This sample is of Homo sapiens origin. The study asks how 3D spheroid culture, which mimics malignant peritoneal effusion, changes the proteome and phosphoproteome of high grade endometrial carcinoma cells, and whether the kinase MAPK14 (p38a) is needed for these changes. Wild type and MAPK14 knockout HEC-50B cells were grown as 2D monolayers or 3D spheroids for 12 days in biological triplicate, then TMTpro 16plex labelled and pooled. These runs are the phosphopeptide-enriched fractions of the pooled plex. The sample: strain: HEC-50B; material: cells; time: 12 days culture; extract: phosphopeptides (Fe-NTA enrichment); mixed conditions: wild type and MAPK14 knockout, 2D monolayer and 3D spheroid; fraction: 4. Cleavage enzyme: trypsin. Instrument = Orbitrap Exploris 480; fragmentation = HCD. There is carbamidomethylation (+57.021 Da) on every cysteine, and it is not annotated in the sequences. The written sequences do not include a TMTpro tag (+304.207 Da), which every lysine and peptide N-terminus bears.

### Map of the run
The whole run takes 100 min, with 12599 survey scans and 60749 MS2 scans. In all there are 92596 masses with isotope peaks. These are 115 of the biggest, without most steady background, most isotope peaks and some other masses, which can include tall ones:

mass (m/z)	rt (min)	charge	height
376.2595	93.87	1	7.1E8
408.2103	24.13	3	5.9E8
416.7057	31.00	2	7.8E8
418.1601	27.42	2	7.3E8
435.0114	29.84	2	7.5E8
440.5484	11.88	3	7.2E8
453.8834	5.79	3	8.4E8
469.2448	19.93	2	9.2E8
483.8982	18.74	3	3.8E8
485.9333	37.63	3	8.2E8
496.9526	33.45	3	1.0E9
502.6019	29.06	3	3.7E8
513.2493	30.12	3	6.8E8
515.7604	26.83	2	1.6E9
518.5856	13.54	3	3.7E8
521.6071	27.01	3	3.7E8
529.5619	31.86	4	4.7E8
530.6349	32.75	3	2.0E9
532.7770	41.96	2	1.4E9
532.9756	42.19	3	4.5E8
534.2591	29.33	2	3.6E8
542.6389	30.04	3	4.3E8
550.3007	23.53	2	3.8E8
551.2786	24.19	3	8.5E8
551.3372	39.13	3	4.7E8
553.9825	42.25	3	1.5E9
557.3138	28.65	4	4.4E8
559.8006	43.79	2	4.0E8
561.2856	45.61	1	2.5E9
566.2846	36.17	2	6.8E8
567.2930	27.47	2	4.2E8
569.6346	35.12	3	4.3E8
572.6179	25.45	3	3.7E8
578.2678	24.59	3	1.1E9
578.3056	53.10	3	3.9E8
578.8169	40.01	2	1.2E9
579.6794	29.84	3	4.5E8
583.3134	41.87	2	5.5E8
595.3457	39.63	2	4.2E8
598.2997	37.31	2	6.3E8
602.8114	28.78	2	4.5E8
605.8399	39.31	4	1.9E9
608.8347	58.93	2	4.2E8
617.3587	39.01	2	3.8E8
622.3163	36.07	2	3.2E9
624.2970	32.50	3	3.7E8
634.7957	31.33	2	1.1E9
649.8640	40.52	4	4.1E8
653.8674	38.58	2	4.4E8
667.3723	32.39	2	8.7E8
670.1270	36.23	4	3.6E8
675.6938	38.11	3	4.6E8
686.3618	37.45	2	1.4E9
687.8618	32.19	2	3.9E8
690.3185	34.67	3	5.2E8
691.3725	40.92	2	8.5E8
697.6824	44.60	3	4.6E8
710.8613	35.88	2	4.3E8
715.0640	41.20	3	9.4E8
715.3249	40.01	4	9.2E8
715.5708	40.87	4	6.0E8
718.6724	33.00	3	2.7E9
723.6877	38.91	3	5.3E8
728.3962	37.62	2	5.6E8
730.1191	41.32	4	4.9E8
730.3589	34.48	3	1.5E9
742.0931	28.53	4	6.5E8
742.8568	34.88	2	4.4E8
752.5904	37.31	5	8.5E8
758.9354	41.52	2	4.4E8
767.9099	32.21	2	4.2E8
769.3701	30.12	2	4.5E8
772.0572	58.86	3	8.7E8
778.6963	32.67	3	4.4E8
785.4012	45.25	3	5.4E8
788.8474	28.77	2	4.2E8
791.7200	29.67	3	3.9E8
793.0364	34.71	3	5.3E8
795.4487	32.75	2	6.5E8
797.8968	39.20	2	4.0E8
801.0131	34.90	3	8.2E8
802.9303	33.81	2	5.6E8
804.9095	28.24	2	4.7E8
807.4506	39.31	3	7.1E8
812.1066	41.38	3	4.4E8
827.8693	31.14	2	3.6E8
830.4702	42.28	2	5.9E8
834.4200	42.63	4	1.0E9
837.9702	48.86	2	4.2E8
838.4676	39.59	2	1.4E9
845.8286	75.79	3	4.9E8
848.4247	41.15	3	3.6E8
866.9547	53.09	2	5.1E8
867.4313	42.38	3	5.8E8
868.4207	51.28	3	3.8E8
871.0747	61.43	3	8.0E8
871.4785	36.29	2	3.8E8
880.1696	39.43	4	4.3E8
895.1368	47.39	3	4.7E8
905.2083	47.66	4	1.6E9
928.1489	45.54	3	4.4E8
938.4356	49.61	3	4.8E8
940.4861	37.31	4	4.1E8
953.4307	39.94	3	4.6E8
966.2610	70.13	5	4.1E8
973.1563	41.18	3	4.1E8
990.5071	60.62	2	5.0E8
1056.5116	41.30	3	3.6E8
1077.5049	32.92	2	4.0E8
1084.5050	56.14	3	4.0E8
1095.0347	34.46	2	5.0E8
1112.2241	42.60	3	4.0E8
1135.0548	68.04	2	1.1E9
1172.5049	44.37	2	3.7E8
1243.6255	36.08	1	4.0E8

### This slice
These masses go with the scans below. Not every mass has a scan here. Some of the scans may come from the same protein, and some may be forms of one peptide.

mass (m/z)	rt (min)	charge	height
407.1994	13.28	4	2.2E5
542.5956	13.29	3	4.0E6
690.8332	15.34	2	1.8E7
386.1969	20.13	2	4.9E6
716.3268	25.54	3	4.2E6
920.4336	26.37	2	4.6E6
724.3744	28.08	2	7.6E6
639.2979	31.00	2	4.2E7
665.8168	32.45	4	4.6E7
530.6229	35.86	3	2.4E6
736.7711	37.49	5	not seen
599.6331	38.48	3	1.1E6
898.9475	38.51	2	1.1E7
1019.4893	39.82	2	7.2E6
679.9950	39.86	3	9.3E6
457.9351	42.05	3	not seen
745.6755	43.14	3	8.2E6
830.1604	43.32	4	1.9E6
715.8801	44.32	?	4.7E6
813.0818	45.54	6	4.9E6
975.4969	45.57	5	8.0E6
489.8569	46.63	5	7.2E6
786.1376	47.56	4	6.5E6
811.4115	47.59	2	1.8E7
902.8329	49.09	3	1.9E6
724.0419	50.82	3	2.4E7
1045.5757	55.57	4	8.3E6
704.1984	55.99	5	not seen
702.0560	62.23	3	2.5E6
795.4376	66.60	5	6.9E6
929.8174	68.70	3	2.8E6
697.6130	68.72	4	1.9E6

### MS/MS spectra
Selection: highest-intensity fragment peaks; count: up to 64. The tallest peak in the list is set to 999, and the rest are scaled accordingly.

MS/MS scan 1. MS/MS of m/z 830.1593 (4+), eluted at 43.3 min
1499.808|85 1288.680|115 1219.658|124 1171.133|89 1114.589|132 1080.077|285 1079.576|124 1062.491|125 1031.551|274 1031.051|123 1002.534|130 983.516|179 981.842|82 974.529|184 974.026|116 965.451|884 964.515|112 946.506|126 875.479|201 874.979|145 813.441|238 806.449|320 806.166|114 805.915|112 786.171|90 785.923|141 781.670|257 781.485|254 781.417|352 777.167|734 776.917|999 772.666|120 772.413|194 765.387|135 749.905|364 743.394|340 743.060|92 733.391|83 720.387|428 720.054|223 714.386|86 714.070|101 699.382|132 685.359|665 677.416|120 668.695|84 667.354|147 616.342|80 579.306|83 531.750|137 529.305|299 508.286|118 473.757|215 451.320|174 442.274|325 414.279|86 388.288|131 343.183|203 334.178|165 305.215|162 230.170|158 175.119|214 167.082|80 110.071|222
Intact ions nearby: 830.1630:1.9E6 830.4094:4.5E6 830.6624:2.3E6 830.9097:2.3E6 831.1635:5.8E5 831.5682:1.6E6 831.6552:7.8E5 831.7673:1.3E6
Marked peaks:
| m/z | ion |
|---|---|
| 110.071 | imm H |
| 175.119 | y1 |
| 305.215 | cleaved tag |
| 343.183 | b4-H3PO4++ |
| 414.279 | a1 |
| 442.274 | b1 |
| 529.305 | b2 |
| 531.750 | b7-H3PO4++ |
| 616.342 | b3 |
| 668.695 | y16+++ |
| 685.359 | b4-H3PO4 |
| 699.382 | y10++ |
| 720.054 | y18+++ |
| 720.387 | y18+++ M+1 |
| 749.905 | y11++ |
| 806.449 | y12++ |
| 874.979 | y13++ |
| 875.479 | y13++ M+1 |
| 965.451 | y9 |
| 974.026 | y15++ |
| 974.529 | y15++ M+1 |
| 1002.534 | y16++ |
| 1031.051 | y17++ |
| 1031.551 | y17++ M+1 |
| 1062.491 | b7-H3PO4 |
| 1079.576 | y18++ |
| 1080.077 | y18++ M+1 |
Top candidate: HSSS(ph)PLS(ph)PGGPTHLTKPTTTSSSER
Conf.: 98%
Alternative assignments: none found

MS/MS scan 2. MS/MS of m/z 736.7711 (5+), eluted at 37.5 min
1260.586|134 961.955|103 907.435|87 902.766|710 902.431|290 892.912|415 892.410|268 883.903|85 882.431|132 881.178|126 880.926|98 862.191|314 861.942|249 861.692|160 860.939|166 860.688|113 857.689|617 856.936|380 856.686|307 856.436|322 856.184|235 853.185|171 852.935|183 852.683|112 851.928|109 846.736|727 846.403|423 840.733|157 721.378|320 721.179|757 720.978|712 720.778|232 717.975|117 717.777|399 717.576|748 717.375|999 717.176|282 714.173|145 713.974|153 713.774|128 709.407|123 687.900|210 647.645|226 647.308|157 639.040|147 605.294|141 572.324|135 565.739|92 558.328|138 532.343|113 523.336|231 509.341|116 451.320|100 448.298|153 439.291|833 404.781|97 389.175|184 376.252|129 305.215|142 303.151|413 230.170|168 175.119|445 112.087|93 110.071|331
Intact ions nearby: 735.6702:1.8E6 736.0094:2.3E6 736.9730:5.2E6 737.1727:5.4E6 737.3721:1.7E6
Marked peaks:
| m/z | ion |
|---|---|
| 110.071 | imm H |
| 112.087 | imm R-NH3 |
| 175.119 | y1 |
| 303.151 | y4++ |
| 305.215 | cleaved tag |
| 376.252 | b1 |
| 389.175 | y6++ |
| 404.781 | b2++ |
| 439.291 | b3-H3PO4++ |
| 523.336 | b5-H3PO4++ |
| 565.739 | y9++ |
| 572.324 | b5++ |
| 605.294 | y4 |
| 647.308 | y17+++ |
| 647.645 | y17+++ M+1 |
| 717.176 | parent-H3PO4^5 |
| 717.375 | parent-H3PO4^5 M+1 |
| 717.576 | parent-H3PO4^5 M+2 |
| 717.777 | parent-H3PO4^5 M+3 |
| 846.403 | y24+++ |
| 846.736 | y24+++ M+1 |
| 883.903 | y16-NH3++ |
| 892.410 | y16++ |
| 892.912 | y16++ M+1 |
| 902.431 | y26+++ |
| 902.766 | y26+++ M+1 |
| 961.955 | y17-NH3++ |
| 1260.586 | y24-NH3++ |
Top candidate: AKS(ph)PAPGLASGDRPPSVSSVHSEGDCNRR
Conf.: 85%
Alternative assignments: AKSPAPGLAS(ph)GDRPPSVSSVHSEGDCNRR [5%]

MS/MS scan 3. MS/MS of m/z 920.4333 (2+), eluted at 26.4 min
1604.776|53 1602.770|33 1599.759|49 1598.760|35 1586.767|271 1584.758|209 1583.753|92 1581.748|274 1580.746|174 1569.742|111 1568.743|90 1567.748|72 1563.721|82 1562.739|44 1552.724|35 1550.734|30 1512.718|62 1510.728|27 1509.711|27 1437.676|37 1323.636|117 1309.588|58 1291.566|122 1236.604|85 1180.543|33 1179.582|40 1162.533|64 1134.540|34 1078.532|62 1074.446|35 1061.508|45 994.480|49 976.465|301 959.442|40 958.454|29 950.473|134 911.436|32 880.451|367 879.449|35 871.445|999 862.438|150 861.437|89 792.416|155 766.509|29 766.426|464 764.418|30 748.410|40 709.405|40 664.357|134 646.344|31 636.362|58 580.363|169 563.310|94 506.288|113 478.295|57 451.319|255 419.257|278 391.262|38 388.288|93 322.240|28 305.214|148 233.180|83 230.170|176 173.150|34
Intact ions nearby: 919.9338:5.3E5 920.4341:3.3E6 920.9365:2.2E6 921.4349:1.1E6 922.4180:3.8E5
Marked peaks:
| m/z | ion |
|---|---|
| 305.214 | cleaved tag |
| 391.262 | a1 |
| 419.257 | b1 |
| 451.319 | y1 |
| 478.295 | a2 |
| 506.288 | b2 |
| 563.310 | b3 |
| 580.363 | y2 |
| 636.362 | a4 |
| 646.344 | b4-H2O |
| 664.357 | b4 |
| 709.405 | y3 |
| 748.410 | y4-H2O |
| 764.418 | a5 |
| 766.426 | y4 |
| 792.416 | b5 |
| 861.437 | b6-H3PO4 |
| 871.445 | parent-H3PO4++ |
| 911.436 | parent-H2O++ |
| 950.473 | y6-H3PO4 |
| 976.465 | b7-H3PO4 |
| 1074.446 | b7 |
| 1078.532 | y7-H3PO4 |
| 1162.533 | b9-H3PO4 |
| 1179.582 | y8-H3PO4 |
| 1236.604 | y9-H3PO4 |
| 1291.566 | b10-H3PO4 |
| 1323.636 | y10-H3PO4 |
Top candidate: NSGTQS(ph)DGEEK
Conf.: 99%
Alternative assignments: none found

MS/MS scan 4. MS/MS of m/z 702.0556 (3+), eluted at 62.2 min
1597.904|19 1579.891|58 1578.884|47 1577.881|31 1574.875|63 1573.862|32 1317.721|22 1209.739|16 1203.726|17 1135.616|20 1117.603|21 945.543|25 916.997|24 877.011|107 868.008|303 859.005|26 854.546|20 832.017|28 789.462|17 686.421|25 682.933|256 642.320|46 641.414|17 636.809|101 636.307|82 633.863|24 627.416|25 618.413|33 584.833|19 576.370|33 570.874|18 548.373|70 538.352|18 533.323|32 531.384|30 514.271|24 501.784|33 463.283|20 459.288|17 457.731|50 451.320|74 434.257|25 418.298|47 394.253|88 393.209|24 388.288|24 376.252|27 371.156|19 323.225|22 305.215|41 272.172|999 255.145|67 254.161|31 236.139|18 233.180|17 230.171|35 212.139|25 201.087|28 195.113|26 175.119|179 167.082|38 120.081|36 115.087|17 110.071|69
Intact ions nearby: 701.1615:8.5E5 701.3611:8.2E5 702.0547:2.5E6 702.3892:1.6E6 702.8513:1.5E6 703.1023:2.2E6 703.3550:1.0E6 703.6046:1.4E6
Marked peaks:
| m/z | ion |
|---|---|
| 175.119 | y1 |
| 254.161 | y2-H2O |
| 255.145 | y2-NH3 |
| 272.172 | y2 |
| 305.215 | cleaved tag |
| 371.156 | int PTGD |
| 418.298 | b1 |
| 531.384 | b2 |
| 618.413 | b3 |
| 641.414 | b9++ |
| 642.320 | y6 |
| 682.933 | b10-H3PO4++ |
| 854.546 | b5-NH3 |
| 868.008 | b14-H3PO4++ |
| 916.997 | b14++ |
| 1135.616 | y11-H3PO4 |
Top candidate: LLSPRPSLLT(ph)PTGDPR
Conf.: 99%
Alternative assignments: none found

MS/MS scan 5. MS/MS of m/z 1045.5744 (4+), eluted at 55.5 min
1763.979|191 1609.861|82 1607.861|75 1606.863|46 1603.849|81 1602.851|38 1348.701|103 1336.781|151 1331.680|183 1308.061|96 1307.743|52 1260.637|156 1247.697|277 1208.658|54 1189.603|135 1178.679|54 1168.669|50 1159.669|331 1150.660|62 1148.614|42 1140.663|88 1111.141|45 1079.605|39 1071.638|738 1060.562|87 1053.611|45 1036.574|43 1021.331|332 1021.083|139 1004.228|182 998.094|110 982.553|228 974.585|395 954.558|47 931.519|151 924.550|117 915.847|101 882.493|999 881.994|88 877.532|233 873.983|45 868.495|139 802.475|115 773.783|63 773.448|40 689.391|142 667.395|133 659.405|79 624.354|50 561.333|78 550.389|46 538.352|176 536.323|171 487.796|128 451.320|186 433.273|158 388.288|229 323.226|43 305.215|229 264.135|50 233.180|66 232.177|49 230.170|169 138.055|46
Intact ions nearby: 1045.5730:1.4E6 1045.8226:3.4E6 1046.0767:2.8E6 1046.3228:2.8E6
Marked peaks:
| m/z | ion |
|---|---|
| 305.215 | cleaved tag |
| 433.273 | b1 |
| 451.320 | y1 |
| 487.796 | y6++ |
| 536.323 | y7++ |
| 538.352 | y2 |
| 561.333 | b2 |
| 659.405 | int PEK |
| 667.395 | y3 |
| 689.391 | b3 |
| 802.475 | b4 |
| 873.983 | b10-NH3++ |
| 877.532 | y5 |
| 882.493 | b10++ |
| 915.847 | b16+++ |
| 931.519 | b5 |
| 974.585 | y6 |
| 982.553 | int PPEPEK |
| 998.094 | y13-H3PO4++ |
| 1021.083 | parent-H3PO4++++ |
| 1021.331 | parent-H3PO4++++ M+1 |
| 1060.562 | b6 |
| 1071.638 | y7 |
| 1111.141 | y15-H3PO4++ |
| 1140.663 | y8-H3PO4 |
| 1159.669 | y16-H3PO4++ |
| 1189.603 | b7 |
| 1208.658 | y16++ |
| 1260.637 | b8 |
| 1331.680 | b9 |
| 1336.781 | y10-H3PO4 |
| 1763.979 | b10 |
Top candidate: QQQLEEEAAKPPEPEKPVS(ph)PPPIESK
Conf.: 99%
Alternative assignments: none found

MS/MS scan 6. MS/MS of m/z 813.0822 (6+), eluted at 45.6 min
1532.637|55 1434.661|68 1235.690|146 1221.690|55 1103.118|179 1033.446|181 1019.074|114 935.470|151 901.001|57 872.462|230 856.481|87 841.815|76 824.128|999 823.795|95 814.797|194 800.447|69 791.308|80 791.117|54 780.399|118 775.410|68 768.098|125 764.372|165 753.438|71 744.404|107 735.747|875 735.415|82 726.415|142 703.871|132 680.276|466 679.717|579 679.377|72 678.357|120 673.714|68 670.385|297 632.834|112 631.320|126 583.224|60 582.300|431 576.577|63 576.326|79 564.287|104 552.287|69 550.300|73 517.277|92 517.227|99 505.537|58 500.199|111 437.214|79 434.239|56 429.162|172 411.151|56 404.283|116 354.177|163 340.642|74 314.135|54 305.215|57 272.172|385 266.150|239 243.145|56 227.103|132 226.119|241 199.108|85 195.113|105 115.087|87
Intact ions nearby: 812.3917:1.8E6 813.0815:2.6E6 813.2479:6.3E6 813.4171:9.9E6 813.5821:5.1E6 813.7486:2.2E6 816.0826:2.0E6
Marked peaks:
| m/z | ion |
|---|---|
| 195.113 | int PP |
| 199.108 | int PT |
| 226.119 | int PQ |
| 227.103 | int EP |
| 266.150 | int PAP |
| 272.172 | y2 |
| 305.215 | cleaved tag |
| 314.135 | int PES |
| 340.642 | y6++ |
| 354.177 | int PQQ |
| 404.283 | b1 |
| 429.162 | int PESD |
| 434.239 | int PAPPA |
| 437.214 | int PPQN |
| 500.199 | int PESDA |
| 517.227 | y9++ |
| 517.277 | int PPPPQ |
| 550.300 | int PPQNL |
| 582.300 | y6-H3PO4 |
| 583.224 | y5 |
| 631.320 | int PPPPQN |
| 632.834 | b8++ |
| 670.385 | b3 |
| 678.357 | int PPQNLQ |
| 679.717 | b13+++ |
| 680.276 | y6 |
| 703.871 | b10++ |
| 735.747 | b15+++ |
| 768.098 | b16+++ |
| 791.308 | y7-NH3 |
| 800.447 | b17+++ |
| 824.128 | b18+++ |
| 856.481 | b19+++ |
| 935.470 | y9-H3PO4 |
| 1019.074 | b13++ |
| 1033.446 | y9 |
| 1103.118 | b15++ |
| 1235.690 | b18++ |
| 1434.661 | y14-H3PO4 |
| 1532.637 | y14 |
Top candidate: VHEPPREDAAPTKPAPPAPPPPQNLQPESDAPQQPGSS(ph)PR
Conf.: 85%
Alternative assignments: VHEPPREDAAPTKPAPPAPPPPQNLQPESDAPQQPGS(ph)SPR [5%]

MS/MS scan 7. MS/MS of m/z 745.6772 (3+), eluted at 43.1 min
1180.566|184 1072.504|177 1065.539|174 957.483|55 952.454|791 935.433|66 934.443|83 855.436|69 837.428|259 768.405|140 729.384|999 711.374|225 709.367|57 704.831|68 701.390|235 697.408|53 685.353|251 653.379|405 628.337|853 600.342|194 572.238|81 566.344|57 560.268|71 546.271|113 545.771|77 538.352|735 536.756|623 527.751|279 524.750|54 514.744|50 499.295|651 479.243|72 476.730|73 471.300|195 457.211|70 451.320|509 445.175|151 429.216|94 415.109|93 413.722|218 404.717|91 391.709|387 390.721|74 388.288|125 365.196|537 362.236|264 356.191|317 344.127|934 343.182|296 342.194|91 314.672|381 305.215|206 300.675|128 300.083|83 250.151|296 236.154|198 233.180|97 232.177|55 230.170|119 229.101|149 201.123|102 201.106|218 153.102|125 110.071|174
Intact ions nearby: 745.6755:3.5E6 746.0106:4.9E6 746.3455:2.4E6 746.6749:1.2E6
Marked peaks:
| m/z | ion |
|---|---|
| 110.071 | imm H |
| 201.106 | int PM-CO |
| 229.101 | int PM |
| 250.151 | b2++ |
| 305.215 | cleaved tag |
| 314.672 | b3++ |
| 344.127 | int PMD |
| 356.191 | b4-H2O++ |
| 362.236 | b1 |
| 365.196 | b4++ |
| 404.717 | b5-H2O++ |
| 413.722 | b5++ |
| 445.175 | int TPMD |
| 451.320 | y1 |
| 457.211 | int PMDI |
| 471.300 | a2 |
| 476.730 | y6-H3PO4++ |
| 479.243 | b6++ |
| 499.295 | b2 |
| 527.751 | b7-H2O++ |
| 536.756 | b7++ |
| 538.352 | y2 |
| 572.238 | int PMDID |
| 600.342 | a3 |
| 628.337 | b3 |
| 653.379 | y3 |
| 701.390 | a4 |
| 704.831 | y10-H3PO4++ |
| 711.374 | b4-H2O |
| 729.384 | b4 |
| 768.405 | y4 |
| 837.428 | y5-H3PO4 |
| 952.454 | y6-H3PO4 |
| 957.483 | b6 |
| 1065.539 | y7-H3PO4 |
| 1072.504 | b7 |
| 1180.566 | y8-H3PO4 |
Top candidate: GHETPMDIDS(ph)DDSK
Conf.: 99%
Alternative assignments: none found

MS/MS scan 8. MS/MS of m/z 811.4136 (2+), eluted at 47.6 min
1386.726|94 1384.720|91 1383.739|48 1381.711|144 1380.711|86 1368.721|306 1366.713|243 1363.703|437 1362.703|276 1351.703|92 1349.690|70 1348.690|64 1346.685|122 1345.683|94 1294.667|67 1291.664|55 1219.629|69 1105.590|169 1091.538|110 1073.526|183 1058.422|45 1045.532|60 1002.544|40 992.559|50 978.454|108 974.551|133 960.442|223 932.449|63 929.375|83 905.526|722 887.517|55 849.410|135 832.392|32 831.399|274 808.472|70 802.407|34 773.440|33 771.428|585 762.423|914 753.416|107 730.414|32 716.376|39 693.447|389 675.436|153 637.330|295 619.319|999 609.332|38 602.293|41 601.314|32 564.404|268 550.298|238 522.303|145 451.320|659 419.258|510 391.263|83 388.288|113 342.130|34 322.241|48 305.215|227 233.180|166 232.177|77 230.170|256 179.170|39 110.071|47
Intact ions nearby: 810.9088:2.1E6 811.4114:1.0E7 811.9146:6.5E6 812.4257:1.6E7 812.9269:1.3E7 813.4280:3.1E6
Marked peaks:
| m/z | ion |
|---|---|
| 305.215 | cleaved tag |
| 342.130 | int PDE |
| 391.263 | a1 |
| 419.258 | b1 |
| 451.320 | y1 |
| 522.303 | a2 |
| 550.298 | b2 |
| 564.404 | y2 |
| 619.319 | b3-H3PO4 |
| 675.436 | y3-H2O |
| 693.447 | y3 |
| 716.376 | b4-H3PO4 |
| 762.423 | parent-H3PO4++ |
| 802.407 | parent-H2O++ |
| 808.472 | y4 |
| 831.399 | b5-H3PO4 |
| 887.517 | y5-H2O |
| 905.526 | y5 |
| 929.375 | b5 |
| 960.442 | b6-H3PO4 |
| 974.551 | y6-H3PO4 |
| 1058.422 | b6 |
| 1073.526 | b7-H3PO4 |
| 1105.590 | y7-H3PO4 |
Top candidate: NMS(ph)PDEIK
Conf.: 99%
Alternative assignments: none found

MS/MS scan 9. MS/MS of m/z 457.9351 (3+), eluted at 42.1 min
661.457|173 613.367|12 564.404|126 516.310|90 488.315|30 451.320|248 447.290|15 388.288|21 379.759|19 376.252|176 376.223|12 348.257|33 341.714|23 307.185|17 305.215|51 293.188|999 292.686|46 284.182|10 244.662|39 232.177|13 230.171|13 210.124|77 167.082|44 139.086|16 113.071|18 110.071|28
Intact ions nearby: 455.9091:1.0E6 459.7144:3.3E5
Marked peaks:
| m/z | ion |
|---|---|
| 305.215 | cleaved tag |
| 348.257 | a1 |
| 376.252 | b1 |
| 379.759 | y4++ |
| 447.290 | b2 |
| 451.320 | y1 |
| 516.310 | b3-H3PO4 |
| 564.404 | y2 |
| 613.367 | b4-H3PO4 |
| 661.457 | y3 |
Top candidate: AAS(ph)PPLK
Conf.: 99%
Alternative assignments: none found

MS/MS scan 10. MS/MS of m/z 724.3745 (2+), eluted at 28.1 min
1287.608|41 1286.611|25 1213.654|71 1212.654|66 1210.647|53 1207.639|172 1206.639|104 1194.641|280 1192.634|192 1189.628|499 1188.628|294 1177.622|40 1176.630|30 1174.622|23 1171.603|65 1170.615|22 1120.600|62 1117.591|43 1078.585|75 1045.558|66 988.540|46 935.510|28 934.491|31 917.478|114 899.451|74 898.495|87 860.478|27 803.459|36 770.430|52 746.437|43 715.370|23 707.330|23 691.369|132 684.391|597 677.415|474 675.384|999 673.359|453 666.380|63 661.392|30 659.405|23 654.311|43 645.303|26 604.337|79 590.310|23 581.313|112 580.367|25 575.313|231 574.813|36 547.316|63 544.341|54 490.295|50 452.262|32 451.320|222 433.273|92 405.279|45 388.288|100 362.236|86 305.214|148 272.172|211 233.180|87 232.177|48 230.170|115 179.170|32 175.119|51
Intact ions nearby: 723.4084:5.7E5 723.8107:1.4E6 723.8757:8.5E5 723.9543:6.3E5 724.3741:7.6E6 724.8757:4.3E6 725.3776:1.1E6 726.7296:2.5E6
Marked peaks:
| m/z | ion |
|---|---|
| 305.214 | cleaved tag |
| 362.236 | b1 |
| 405.279 | a2 |
| 433.273 | b2 |
| 451.320 | y1 |
| 490.295 | b3 |
| 547.316 | b4 |
| 580.367 | y2 |
| 604.337 | b5 |
| 659.405 | y3-H2O |
| 673.359 | b6-H3PO4 |
| 675.384 | parent-H3PO4++ |
| 677.415 | y3 |
| 715.370 | parent-H2O++ |
| 746.437 | y4-H3PO4 |
| 803.459 | y5-H3PO4 |
| 860.478 | y6-H3PO4 |
| 899.451 | b8-H3PO4 |
| 988.540 | y8-H3PO4 |
Top candidate: GAGGGS(ph)PEK
Conf.: 99%
Alternative assignments: none found

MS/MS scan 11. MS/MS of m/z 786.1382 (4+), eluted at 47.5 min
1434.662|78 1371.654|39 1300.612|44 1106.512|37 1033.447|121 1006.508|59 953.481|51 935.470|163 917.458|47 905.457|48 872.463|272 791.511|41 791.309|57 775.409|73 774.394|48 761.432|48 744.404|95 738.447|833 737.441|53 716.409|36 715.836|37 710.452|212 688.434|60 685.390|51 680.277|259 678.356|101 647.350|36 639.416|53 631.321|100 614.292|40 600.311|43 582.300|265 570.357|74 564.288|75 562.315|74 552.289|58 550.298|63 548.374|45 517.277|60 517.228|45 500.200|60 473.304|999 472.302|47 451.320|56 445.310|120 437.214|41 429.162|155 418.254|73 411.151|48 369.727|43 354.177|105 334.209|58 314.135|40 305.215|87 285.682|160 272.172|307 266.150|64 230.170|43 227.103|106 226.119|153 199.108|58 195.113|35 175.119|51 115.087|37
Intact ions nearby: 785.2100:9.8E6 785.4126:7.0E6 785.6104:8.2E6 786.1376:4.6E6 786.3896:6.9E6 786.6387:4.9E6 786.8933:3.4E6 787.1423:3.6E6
Compared with scan 6, the neutral mass is about 1731.93 Da lighter. Recurring here: scan 6's y2, y6, y9 and y9++.
Marked peaks:
| m/z | ion |
|---|---|
| 175.119 | y1 |
| 195.113 | int PP |
| 199.108 | int PE-CO |
| 226.119 | int PQ |
| 227.103 | int PE |
| 266.150 | int APP |
| 272.172 | y2 |
| 305.215 | cleaved tag |
| 314.135 | int PES |
| 354.177 | int PQQ |
| 429.162 | int PESD |
| 437.214 | int PPQN |
| 445.310 | a2 |
| 473.304 | b2 |
| 500.200 | int PESDA |
| 517.228 | y9++ |
| 517.277 | int PPPPQ |
| 550.298 | int PPQNL |
| 570.357 | b3 |
| 582.300 | y6-H3PO4 |
| 631.321 | int PPPPQN |
| 647.350 | int PPPQNL |
| 678.356 | int PPQNLQ |
| 680.277 | y6 |
| 710.452 | a5 |
| 738.447 | b5 |
| 791.309 | y7-NH3 |
| 935.470 | y9-H3PO4 |
| 1006.508 | y10-H3PO4 |
| 1033.447 | y9 |
| 1434.662 | y14-H3PO4 |
Top candidate: PAPPAPPPPQNLQPESDAPQQPGSS(ph)PR
Conf.: 75%
Alternative assignments: PAPPAPPPPQNLQPESDAPQQPGS(ph)SPR [15%]

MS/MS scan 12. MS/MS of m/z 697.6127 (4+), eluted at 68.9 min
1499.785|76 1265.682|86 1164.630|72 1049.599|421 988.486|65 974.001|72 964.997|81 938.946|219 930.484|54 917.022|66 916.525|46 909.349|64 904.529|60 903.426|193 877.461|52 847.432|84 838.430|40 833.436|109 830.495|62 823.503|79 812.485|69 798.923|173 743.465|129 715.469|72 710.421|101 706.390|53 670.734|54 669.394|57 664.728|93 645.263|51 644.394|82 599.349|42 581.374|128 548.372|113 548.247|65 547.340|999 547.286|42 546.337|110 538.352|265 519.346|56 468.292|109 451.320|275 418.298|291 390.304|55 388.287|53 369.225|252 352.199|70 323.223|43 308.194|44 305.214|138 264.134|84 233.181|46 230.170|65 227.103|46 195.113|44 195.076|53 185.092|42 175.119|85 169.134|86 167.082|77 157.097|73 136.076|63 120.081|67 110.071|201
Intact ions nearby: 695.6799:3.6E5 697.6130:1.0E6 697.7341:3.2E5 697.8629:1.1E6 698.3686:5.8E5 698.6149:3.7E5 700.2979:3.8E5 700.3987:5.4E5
Marked peaks:
| m/z | ion |
|---|---|
| 110.071 | imm H |
| 157.097 | int SP-CO |
| 167.082 | int SP-H2O |
| 175.119 | y1 |
| 185.092 | int SP |
| 195.113 | int PP |
| 227.103 | int EP |
| 305.214 | cleaved tag |
| 352.199 | y3-NH3 |
| 369.225 | y3 |
| 390.304 | a1 |
| 418.298 | b1 |
| 468.292 | y4 |
| 519.346 | a2 |
| 547.340 | b2 |
| 548.247 | int PPHTD |
| 581.374 | y5 |
| 644.394 | b3 |
| 645.263 | int PVSPPS(ph) |
| 710.421 | y6 |
| 715.469 | a4 |
| 743.465 | b4 |
| 798.923 | y14++ |
| 812.485 | b5-H2O |
| 823.503 | y7 |
| 830.495 | b5 |
| 833.436 | y15-H3PO4++ |
| 930.484 | y17-H3PO4++ |
| 974.001 | y18-H3PO4++ |
| 1049.599 | y9 |
| 1164.630 | y10 |
| 1265.682 | y11 |
| 1499.785 | y13 |
Top candidate: LEPVSPPS(ph)PPHTDPELELVPPR
Conf.: 98%
Alternative assignments: none found

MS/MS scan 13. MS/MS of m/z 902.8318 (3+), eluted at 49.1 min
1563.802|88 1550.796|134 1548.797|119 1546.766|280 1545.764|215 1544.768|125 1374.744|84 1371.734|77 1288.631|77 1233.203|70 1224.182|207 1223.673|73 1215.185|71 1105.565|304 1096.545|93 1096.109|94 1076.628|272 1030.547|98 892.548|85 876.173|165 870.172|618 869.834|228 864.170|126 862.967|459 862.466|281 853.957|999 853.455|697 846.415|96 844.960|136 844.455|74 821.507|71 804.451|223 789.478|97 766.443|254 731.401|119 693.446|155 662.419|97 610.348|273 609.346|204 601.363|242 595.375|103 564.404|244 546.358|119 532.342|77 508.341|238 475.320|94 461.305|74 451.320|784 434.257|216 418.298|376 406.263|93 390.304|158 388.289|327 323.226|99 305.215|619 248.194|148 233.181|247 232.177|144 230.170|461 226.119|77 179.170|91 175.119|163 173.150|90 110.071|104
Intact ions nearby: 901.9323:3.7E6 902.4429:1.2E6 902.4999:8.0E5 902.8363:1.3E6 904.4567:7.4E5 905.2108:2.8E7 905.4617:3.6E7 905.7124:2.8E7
Marked peaks:
| m/z | ion |
|---|---|
| 305.215 | cleaved tag |
| 390.304 | a1 |
| 418.298 | b1 |
| 451.320 | y1 |
| 475.320 | b2 |
| 546.358 | b3 |
| 564.404 | y2 |
| 693.446 | y3 |
| 766.443 | b11-H3PO4++ |
| 789.478 | y9-H3PO4++ |
| 804.451 | b7 |
| 821.507 | y4 |
| 869.834 | parent-H3PO4+++ |
| 870.172 | parent-H3PO4+++ M+1 |
| 892.548 | y5 |
| 1030.547 | b9 |
| 1076.628 | y7 |
Top candidate: LGAGGGSPEKS(ph)PSAQELK as its M+1 isotope
Conf.: 99%
Alternative assignments: none found

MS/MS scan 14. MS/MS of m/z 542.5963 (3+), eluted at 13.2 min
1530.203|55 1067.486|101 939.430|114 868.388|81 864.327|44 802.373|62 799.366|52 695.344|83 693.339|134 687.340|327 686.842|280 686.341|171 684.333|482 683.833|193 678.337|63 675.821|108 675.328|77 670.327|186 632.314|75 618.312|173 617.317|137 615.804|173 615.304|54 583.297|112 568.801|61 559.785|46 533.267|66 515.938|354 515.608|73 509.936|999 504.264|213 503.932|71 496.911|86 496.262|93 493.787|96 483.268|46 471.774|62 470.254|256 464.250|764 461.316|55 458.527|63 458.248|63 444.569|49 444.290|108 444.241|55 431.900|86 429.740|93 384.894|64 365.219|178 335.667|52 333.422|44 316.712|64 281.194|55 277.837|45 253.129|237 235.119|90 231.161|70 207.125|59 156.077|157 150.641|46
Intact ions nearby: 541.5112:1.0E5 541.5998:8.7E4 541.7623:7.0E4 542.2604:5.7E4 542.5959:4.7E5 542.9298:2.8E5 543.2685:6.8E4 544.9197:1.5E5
Marked peaks:
| m/z | ion |
|---|---|
| 156.077 | y1 |
| 231.161 | b1++ |
| 235.119 | y2-H2O |
| 253.129 | y2 |
| 335.667 | y6++ |
| 365.219 | b4-H3PO4++ |
| 429.740 | b5-H3PO4++ |
| 461.316 | b1 |
| 496.262 | y4 |
| 509.936 | parent-H3PO4+++ |
| 583.297 | y5 |
| 670.327 | y6 |
| 799.366 | y7 |
| 868.388 | y8-H3PO4 |
| 939.430 | b5-NH3 |
| 1067.486 | y10-H3PO4 |
Top candidate: RQAS(ph)ESSSRPH
Conf.: 99%
Alternative assignments: none found

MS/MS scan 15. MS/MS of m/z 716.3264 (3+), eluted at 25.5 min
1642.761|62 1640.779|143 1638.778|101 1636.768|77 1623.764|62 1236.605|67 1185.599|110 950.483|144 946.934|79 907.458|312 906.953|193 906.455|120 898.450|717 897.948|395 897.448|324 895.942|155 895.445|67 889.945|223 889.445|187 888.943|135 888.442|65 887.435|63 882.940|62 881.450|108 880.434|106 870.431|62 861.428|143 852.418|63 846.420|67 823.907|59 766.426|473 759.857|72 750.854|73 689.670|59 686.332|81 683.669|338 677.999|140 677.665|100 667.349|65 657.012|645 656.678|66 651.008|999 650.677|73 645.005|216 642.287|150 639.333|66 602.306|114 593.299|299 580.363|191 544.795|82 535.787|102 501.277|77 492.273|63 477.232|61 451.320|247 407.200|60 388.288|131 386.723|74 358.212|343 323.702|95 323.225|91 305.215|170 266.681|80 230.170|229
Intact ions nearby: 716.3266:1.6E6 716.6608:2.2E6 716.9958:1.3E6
Compared with scan 3, the neutral mass is about 307.11 Da heavier. Recurring here: that scan's y1, y2 and y4.
Marked peaks:
| m/z | ion |
|---|---|
| 266.681 | b2++ |
| 305.215 | cleaved tag |
| 323.702 | b3++ |
| 358.212 | b4-H3PO4++ |
| 386.723 | b5-H3PO4++ |
| 407.200 | b4++ |
| 451.320 | y1 |
| 477.232 | b6-H2O++ |
| 501.277 | b7-H3PO4++ |
| 580.363 | y2 |
| 642.287 | b9-H3PO4++ |
| 683.669 | parent-H3PO4+++ |
| 766.426 | y4 |
| 881.450 | y5 |
| 950.483 | y6-H3PO4 |
| 1236.605 | y9-H3PO4 |
Top candidate: ARNS(ph)GTQS(ph)DGEEK
Conf.: 80%
Alternative assignments: ARNS(ph)GT(ph)QSDGEEK [20%]

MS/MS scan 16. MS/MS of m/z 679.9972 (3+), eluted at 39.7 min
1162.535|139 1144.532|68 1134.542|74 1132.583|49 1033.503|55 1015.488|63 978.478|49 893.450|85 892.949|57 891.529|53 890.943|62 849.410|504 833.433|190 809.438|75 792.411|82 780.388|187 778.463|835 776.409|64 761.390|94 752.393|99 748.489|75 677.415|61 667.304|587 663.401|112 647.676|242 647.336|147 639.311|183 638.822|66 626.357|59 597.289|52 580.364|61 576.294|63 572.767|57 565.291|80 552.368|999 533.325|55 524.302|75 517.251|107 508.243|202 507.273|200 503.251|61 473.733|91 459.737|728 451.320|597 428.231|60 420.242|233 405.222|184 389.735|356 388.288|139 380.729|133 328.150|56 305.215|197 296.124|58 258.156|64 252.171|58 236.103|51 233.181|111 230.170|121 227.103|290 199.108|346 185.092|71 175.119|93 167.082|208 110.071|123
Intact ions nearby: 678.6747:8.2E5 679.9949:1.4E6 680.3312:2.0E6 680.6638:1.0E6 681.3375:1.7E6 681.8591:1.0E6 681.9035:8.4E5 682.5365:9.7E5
Marked peaks:
| m/z | ion |
|---|---|
| 167.082 | int PS-H2O |
| 185.092 | int PS |
| 199.108 | int EP-CO |
| 227.103 | int EP |
| 305.215 | cleaved tag |
| 328.150 | int PET |
| 380.729 | y4-H2O++ |
| 389.735 | y4++ |
| 420.242 | b1 |
| 451.320 | y1 |
| 507.273 | b2 |
| 552.368 | y2 |
| 639.311 | a3 |
| 647.336 | parent-H3PO4+++ |
| 647.676 | parent-H3PO4+++ M+1 |
| 663.401 | y3-H2O |
| 667.304 | b3 |
| 752.393 | a4 |
| 778.463 | y4 |
| 780.388 | b4 |
| 849.410 | b5-H3PO4 |
| 1033.503 | b7-H3PO4 |
| 1162.535 | b8-H3PO4 |
Top candidate: DSCIS(ph)PSEPETK
Conf.: 98%
Alternative assignments: none found

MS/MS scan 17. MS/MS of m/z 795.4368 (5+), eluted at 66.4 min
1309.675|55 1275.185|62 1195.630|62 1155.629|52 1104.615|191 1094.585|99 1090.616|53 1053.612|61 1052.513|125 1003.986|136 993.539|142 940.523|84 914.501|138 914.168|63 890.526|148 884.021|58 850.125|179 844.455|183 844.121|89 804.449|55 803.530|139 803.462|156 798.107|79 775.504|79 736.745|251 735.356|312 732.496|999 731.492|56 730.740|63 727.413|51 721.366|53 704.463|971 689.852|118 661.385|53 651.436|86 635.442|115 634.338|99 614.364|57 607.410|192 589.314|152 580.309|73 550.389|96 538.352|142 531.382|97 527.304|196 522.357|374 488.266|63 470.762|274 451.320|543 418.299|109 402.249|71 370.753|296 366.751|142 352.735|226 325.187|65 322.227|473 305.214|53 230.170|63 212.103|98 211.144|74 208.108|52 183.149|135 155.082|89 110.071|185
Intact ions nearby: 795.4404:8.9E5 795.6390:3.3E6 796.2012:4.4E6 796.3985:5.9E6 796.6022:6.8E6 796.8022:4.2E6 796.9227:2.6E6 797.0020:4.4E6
Marked peaks:
| m/z | ion |
|---|---|
| 110.071 | imm H |
| 305.214 | cleaved tag |
| 325.187 | int APGV |
| 352.735 | y4++ |
| 418.299 | b1 |
| 451.320 | y1 |
| 470.762 | b7++ |
| 527.304 | b8++ |
| 550.389 | y2 |
| 607.410 | y3 |
| 661.385 | b4 |
| 704.463 | y4 |
| 736.745 | b18+++ |
| 775.504 | y5 |
| 798.107 | b20+++ |
| 803.462 | b6 |
| 884.021 | b14++ |
| 940.523 | b7 |
| 1104.615 | b18++ |
Top candidate: LGGEAAHLPHLRPLPESQPSSS(ph)PLLQTAPGVK
Conf.: 50%
Alternative assignments: LGGEAAHLPHLRPLPESQPSS(ph)SPLLQTAPGVK [15%]; LGGEAAHLPHLRPLPESQPS(ph)SSPLLQTAPGVK [10%]; LGGEAAHLPHLRPLPESQPSSSPLLQT(ph)APGVK [10%]

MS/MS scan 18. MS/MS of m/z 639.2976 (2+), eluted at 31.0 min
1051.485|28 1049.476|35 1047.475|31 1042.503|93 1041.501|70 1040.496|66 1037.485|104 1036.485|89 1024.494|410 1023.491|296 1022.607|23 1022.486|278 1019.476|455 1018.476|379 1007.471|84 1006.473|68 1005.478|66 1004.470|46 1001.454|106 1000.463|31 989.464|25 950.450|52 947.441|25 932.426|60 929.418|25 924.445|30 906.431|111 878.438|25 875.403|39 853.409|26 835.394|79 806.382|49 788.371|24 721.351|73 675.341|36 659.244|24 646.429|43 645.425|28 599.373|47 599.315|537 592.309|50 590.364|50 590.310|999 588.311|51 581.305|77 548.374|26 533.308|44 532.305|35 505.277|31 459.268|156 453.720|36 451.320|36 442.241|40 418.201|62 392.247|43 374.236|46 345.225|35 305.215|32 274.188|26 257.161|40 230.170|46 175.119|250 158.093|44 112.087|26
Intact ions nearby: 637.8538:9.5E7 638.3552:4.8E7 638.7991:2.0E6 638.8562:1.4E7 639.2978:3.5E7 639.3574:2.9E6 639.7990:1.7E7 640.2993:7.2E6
Marked peaks:
| m/z | ion |
|---|---|
| 112.087 | imm R-NH3 |
| 158.093 | y1-NH3 |
| 175.119 | y1 |
| 257.161 | y2-NH3 |
| 274.188 | y2 |
| 305.215 | cleaved tag |
| 345.225 | y3 |
| 442.241 | y4-NH3 |
| 459.268 | y4 |
| 505.277 | b2-H3PO4 |
| 588.311 | y5 |
| 590.310 | parent-H3PO4++ |
| 592.309 | b3-H3PO4 |
| 675.341 | y6 |
| 721.351 | b4-H3PO4 |
| 788.371 | y7-H2O |
| 806.382 | y7 |
| 835.394 | b5-H3PO4 |
| 906.431 | b6-H3PO4 |
Top candidate: S(ph)MSENAVR
Conf.: 95%
Alternative assignments: none found

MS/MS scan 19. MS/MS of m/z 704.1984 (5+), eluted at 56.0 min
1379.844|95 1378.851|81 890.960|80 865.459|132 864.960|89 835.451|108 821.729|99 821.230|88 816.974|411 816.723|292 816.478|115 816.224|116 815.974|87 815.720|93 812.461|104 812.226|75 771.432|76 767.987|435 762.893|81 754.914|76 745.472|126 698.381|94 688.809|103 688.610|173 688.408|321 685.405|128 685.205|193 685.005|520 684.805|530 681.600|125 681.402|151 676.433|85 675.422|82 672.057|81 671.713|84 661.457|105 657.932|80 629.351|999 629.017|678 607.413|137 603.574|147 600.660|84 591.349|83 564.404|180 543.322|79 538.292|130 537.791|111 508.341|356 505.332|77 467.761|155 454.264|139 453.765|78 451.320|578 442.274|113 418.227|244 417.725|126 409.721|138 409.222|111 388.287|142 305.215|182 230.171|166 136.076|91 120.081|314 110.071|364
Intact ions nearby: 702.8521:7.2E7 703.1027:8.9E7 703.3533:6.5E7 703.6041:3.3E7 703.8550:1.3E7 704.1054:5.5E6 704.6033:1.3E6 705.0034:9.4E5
Marked peaks:
| m/z | ion |
|---|---|
| 110.071 | imm H |
| 305.215 | cleaved tag |
| 451.320 | y1 |
| 505.332 | b2 |
| 564.404 | y2 |
| 661.457 | y3 |
| 698.381 | b9++ |
| 767.987 | y11++ |
| 771.432 | b4 |
Top candidate: SIHEIPREELRHT(ph)PELPLAPRPLK
Conf.: 90%
Alternative assignments: none found

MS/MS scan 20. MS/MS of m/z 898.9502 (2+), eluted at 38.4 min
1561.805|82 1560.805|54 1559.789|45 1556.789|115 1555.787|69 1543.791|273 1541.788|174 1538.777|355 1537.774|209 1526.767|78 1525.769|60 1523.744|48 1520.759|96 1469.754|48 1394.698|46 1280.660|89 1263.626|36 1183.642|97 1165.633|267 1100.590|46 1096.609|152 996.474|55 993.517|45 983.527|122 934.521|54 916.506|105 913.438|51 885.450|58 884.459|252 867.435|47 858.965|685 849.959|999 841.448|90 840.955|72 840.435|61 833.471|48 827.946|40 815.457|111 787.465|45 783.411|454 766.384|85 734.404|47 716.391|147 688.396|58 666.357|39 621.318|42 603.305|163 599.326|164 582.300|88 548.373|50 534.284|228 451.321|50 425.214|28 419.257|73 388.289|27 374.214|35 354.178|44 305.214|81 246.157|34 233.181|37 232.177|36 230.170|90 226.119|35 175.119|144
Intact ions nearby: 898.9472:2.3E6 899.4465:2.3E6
Marked peaks:
| m/z | ion |
|---|---|
| 175.119 | y1 |
| 226.119 | int PQ |
| 246.157 | y2 |
| 305.214 | cleaved tag |
| 354.178 | int PQQ |
| 374.214 | y3 |
| 419.257 | b1 |
| 425.214 | int PQQA |
| 534.284 | b2 |
| 582.300 | y5-NH3 |
| 599.326 | y5 |
| 603.305 | b3-H3PO4 |
| 716.391 | b4-H3PO4 |
| 766.384 | y7-NH3 |
| 783.411 | y7 |
| 815.457 | b5-H3PO4 |
| 849.959 | parent-H3PO4++ |
| 867.435 | y8-NH3 |
| 884.459 | y8 |
| 913.438 | b5 |
| 916.506 | b6-H3PO4 |
| 983.527 | y9 |
| 996.474 | b6-H2O |
| 1096.609 | y10 |
| 1100.590 | b8-H3PO4 |
| 1165.633 | y11-H3PO4 |
| 1280.660 | y12-H3PO4 |
Top candidate: NDS(ph)LVTPSPQQAR
Conf.: 99%
Alternative assignments: none found

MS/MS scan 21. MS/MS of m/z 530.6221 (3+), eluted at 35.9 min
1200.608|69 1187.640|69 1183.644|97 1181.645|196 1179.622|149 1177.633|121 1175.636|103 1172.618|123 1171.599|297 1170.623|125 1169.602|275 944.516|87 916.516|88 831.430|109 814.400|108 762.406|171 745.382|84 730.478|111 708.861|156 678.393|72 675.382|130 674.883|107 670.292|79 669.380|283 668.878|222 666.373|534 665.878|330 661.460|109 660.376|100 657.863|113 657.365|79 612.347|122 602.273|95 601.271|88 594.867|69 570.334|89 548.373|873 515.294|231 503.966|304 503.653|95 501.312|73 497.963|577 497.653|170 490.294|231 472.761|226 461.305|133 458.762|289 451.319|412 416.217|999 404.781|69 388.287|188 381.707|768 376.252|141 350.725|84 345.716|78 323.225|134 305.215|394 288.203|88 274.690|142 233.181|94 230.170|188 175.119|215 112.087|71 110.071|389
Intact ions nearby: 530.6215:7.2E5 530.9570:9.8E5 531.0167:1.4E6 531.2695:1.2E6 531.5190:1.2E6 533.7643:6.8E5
Marked peaks:
| m/z | ion |
|---|---|
| 112.087 | imm R-NH3 |
| 274.690 | y2++ |
| 305.215 | cleaved tag |
| 381.707 | b4++ |
| 416.217 | b5-H3PO4++ |
| 451.319 | y1 |
| 472.761 | b6-H3PO4++ |
| 497.963 | parent-H3PO4+++ |
| 501.312 | b2-NH3 |
| 548.373 | y2 |
| 661.460 | y3 |
| 730.478 | y4-H3PO4 |
| 745.382 | b4-NH3 |
| 762.406 | b4 |
| 831.430 | b5-H3PO4 |
| 944.516 | b6-H3PO4 |
Top candidate: GREDS(ph)LPK
Conf.: 70%
Alternative assignments: none found

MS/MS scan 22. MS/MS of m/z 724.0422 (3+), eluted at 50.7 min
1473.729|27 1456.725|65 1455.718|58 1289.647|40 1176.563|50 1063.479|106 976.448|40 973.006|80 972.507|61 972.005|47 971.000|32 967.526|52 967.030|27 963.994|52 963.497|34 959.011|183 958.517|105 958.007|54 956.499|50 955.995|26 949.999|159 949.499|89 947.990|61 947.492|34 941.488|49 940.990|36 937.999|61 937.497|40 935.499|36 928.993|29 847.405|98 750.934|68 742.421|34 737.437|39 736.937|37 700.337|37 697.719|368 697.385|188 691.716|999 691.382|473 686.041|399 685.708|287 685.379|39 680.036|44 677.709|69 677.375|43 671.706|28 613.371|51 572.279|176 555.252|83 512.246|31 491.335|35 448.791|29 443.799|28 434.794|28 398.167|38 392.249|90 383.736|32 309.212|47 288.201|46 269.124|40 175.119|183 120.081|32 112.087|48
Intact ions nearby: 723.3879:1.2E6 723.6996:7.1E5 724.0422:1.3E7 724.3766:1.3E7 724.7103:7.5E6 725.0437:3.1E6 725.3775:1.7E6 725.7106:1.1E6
Marked peaks:
| m/z | ion |
|---|---|
| 112.087 | imm R-NH3 |
| 120.081 | imm F |
| 175.119 | y1 |
| 269.124 | int PGN |
| 309.212 | b2++ |
| 392.249 | b4-H3PO4++ |
| 398.167 | int PGNE |
| 448.791 | b5-H3PO4++ |
| 555.252 | y5-NH3 |
| 572.279 | y5 |
| 613.371 | b8-H3PO4++ |
| 691.382 | parent-H3PO4+++ |
| 691.716 | parent-H3PO4+++ M+1 |
| 700.337 | y6 |
| 750.934 | b10-H3PO4++ |
| 847.405 | y7 |
| 976.448 | y8 |
| 1063.479 | y9 |
| 1176.563 | y10 |
| 1289.647 | y11 |
| 1455.718 | y13-H3PO4 |
| 1456.725 | y13-H3PO4 M+1 |
Top candidate: RRPS(ph)LLSEFQPGNER
Conf.: 99%
Alternative assignments: none found

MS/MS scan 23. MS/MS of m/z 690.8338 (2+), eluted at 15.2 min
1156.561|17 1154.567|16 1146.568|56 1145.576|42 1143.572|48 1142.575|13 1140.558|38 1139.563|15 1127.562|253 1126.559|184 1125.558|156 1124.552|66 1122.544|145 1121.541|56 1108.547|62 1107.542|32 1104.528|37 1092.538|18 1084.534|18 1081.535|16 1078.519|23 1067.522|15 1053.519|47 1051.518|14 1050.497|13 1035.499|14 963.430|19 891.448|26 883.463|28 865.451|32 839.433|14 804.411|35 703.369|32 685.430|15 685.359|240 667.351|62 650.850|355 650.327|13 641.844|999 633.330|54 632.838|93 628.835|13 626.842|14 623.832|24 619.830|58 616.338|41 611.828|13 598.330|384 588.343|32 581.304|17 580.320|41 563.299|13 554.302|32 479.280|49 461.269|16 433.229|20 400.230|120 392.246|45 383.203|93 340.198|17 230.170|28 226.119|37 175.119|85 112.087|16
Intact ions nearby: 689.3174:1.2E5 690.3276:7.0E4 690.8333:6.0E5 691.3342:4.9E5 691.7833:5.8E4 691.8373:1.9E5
Marked peaks: nothing assigned
Top candidate: no reliable match

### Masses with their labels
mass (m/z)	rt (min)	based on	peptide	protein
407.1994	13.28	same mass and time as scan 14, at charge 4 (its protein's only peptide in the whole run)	RQAS(ph)ESSSRPH	UCK2 (rests on one peptide)
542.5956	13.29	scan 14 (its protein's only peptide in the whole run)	RQAS(ph)ESSSRPH	UCK2 (rests on one peptide)
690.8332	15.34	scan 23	unassigned	-
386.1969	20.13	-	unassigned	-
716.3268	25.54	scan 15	ARNS(ph)GTQS(ph)DGEEK (site uncertain)	LLGL2
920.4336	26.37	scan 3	NSGTQS(ph)DGEEK	LLGL2
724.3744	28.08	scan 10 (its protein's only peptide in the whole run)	GAGGGS(ph)PEK	STUB1 (rests on one peptide)
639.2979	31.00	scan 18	S(ph)MSENAVR	MFF (or a close relative)
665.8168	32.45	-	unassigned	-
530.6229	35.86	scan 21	GREDS(ph)LPK (uncertain)	NCOR2, if the peptide is right
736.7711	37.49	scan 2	AKS(ph)PAPGLASGDRPPSVSSVHSEGDCNRR (site uncertain)	NCOR2
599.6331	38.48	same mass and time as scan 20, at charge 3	NDS(ph)LVTPSPQQAR	MFF
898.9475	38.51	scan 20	NDS(ph)LVTPSPQQAR	MFF
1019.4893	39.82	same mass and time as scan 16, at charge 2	DSCIS(ph)PSEPETK	DTX3L
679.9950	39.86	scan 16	DSCIS(ph)PSEPETK	DTX3L
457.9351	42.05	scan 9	AAS(ph)PPLK	DTX3L
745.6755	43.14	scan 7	GHETPMDIDS(ph)DDSK	DTX3L
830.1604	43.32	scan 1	HSSS(ph)PLS(ph)PGGPTHLTKPTTTSSSER	NCOR2
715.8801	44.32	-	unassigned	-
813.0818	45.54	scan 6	VHEPPREDAAPTKPAPPAPPPPQNLQPESDAPQQPGSS(ph)PR (site uncertain)	NCOR2
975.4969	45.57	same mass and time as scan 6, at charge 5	VHEPPREDAAPTKPAPPAPPPPQNLQPESDAPQQPGSS(ph)PR (site uncertain)	NCOR2
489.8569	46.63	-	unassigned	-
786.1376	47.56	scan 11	PAPPAPPPPQNLQPESDAPQQPGSS(ph)PR (site uncertain)	NCOR2
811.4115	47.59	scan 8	NMS(ph)PDEIK	SAP30BP
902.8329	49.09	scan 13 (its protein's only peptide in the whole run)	LGAGGGSPEKS(ph)PSAQELK as its M+1 isotope	STUB1 (rests on one peptide)
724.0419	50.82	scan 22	RRPS(ph)LLSEFQPGNER	NCOR2
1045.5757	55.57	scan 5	QQQLEEEAAKPPEPEKPVS(ph)PPPIESK	NCOR2
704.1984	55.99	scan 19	SIHEIPREELRHT(ph)PELPLAPRPLK	NCOR2
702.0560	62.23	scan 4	LLSPRPSLLT(ph)PTGDPR	NCOR2
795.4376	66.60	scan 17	LGGEAAHLPHLRPLPESQPSSS(ph)PLLQTAPGVK (site uncertain)	NCOR2
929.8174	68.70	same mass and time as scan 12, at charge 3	LEPVSPPS(ph)PPHTDPELELVPPR	NCOR2
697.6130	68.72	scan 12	LEPVSPPS(ph)PPHTDPELELVPPR	NCOR2

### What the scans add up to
- Scans 1, 2, 4, 5, 6, 11, 12, 17, 19 and 22: 10 peptides of Nuclear receptor corepressor 2 (NCOR2, Q9Y618). These scans cover residues 64-78, 145-166, 197-222, 937-952, 981-1020, 1424-1447, 1772-1796, 2093-2124 and 2411-2439 of its 2514 residues. Scan 21 may belong here too.
- Scans 3 and 15: 2 peptides of LLGL scribble cell polarity complex component 2 (LLGL2, Q6P1M3). These scans cover residues 958-970 of its 1020 residues.
- Scans 7, 9 and 16: 3 peptides of E3 ubiquitin-protein ligase DTX3L (DTX3L, Q8TDB6). These scans cover residues 217-228 and 523-543 of its 740 residues.
- Scans 10 and 13: 2 peptides of E3 ubiquitin-protein ligase CHIP (STUB1, Q9UNE7). These scans cover residues 13-30 of its 303 residues.
- Scans 18 and 20: 2 peptides of Isoform 2 of Mitochondrial fission factor (MFF, Q9GZY8-2). These scans cover residues 129-136 and 144-156 of its 291 residues. 1 of the peptides could also come from a close relative.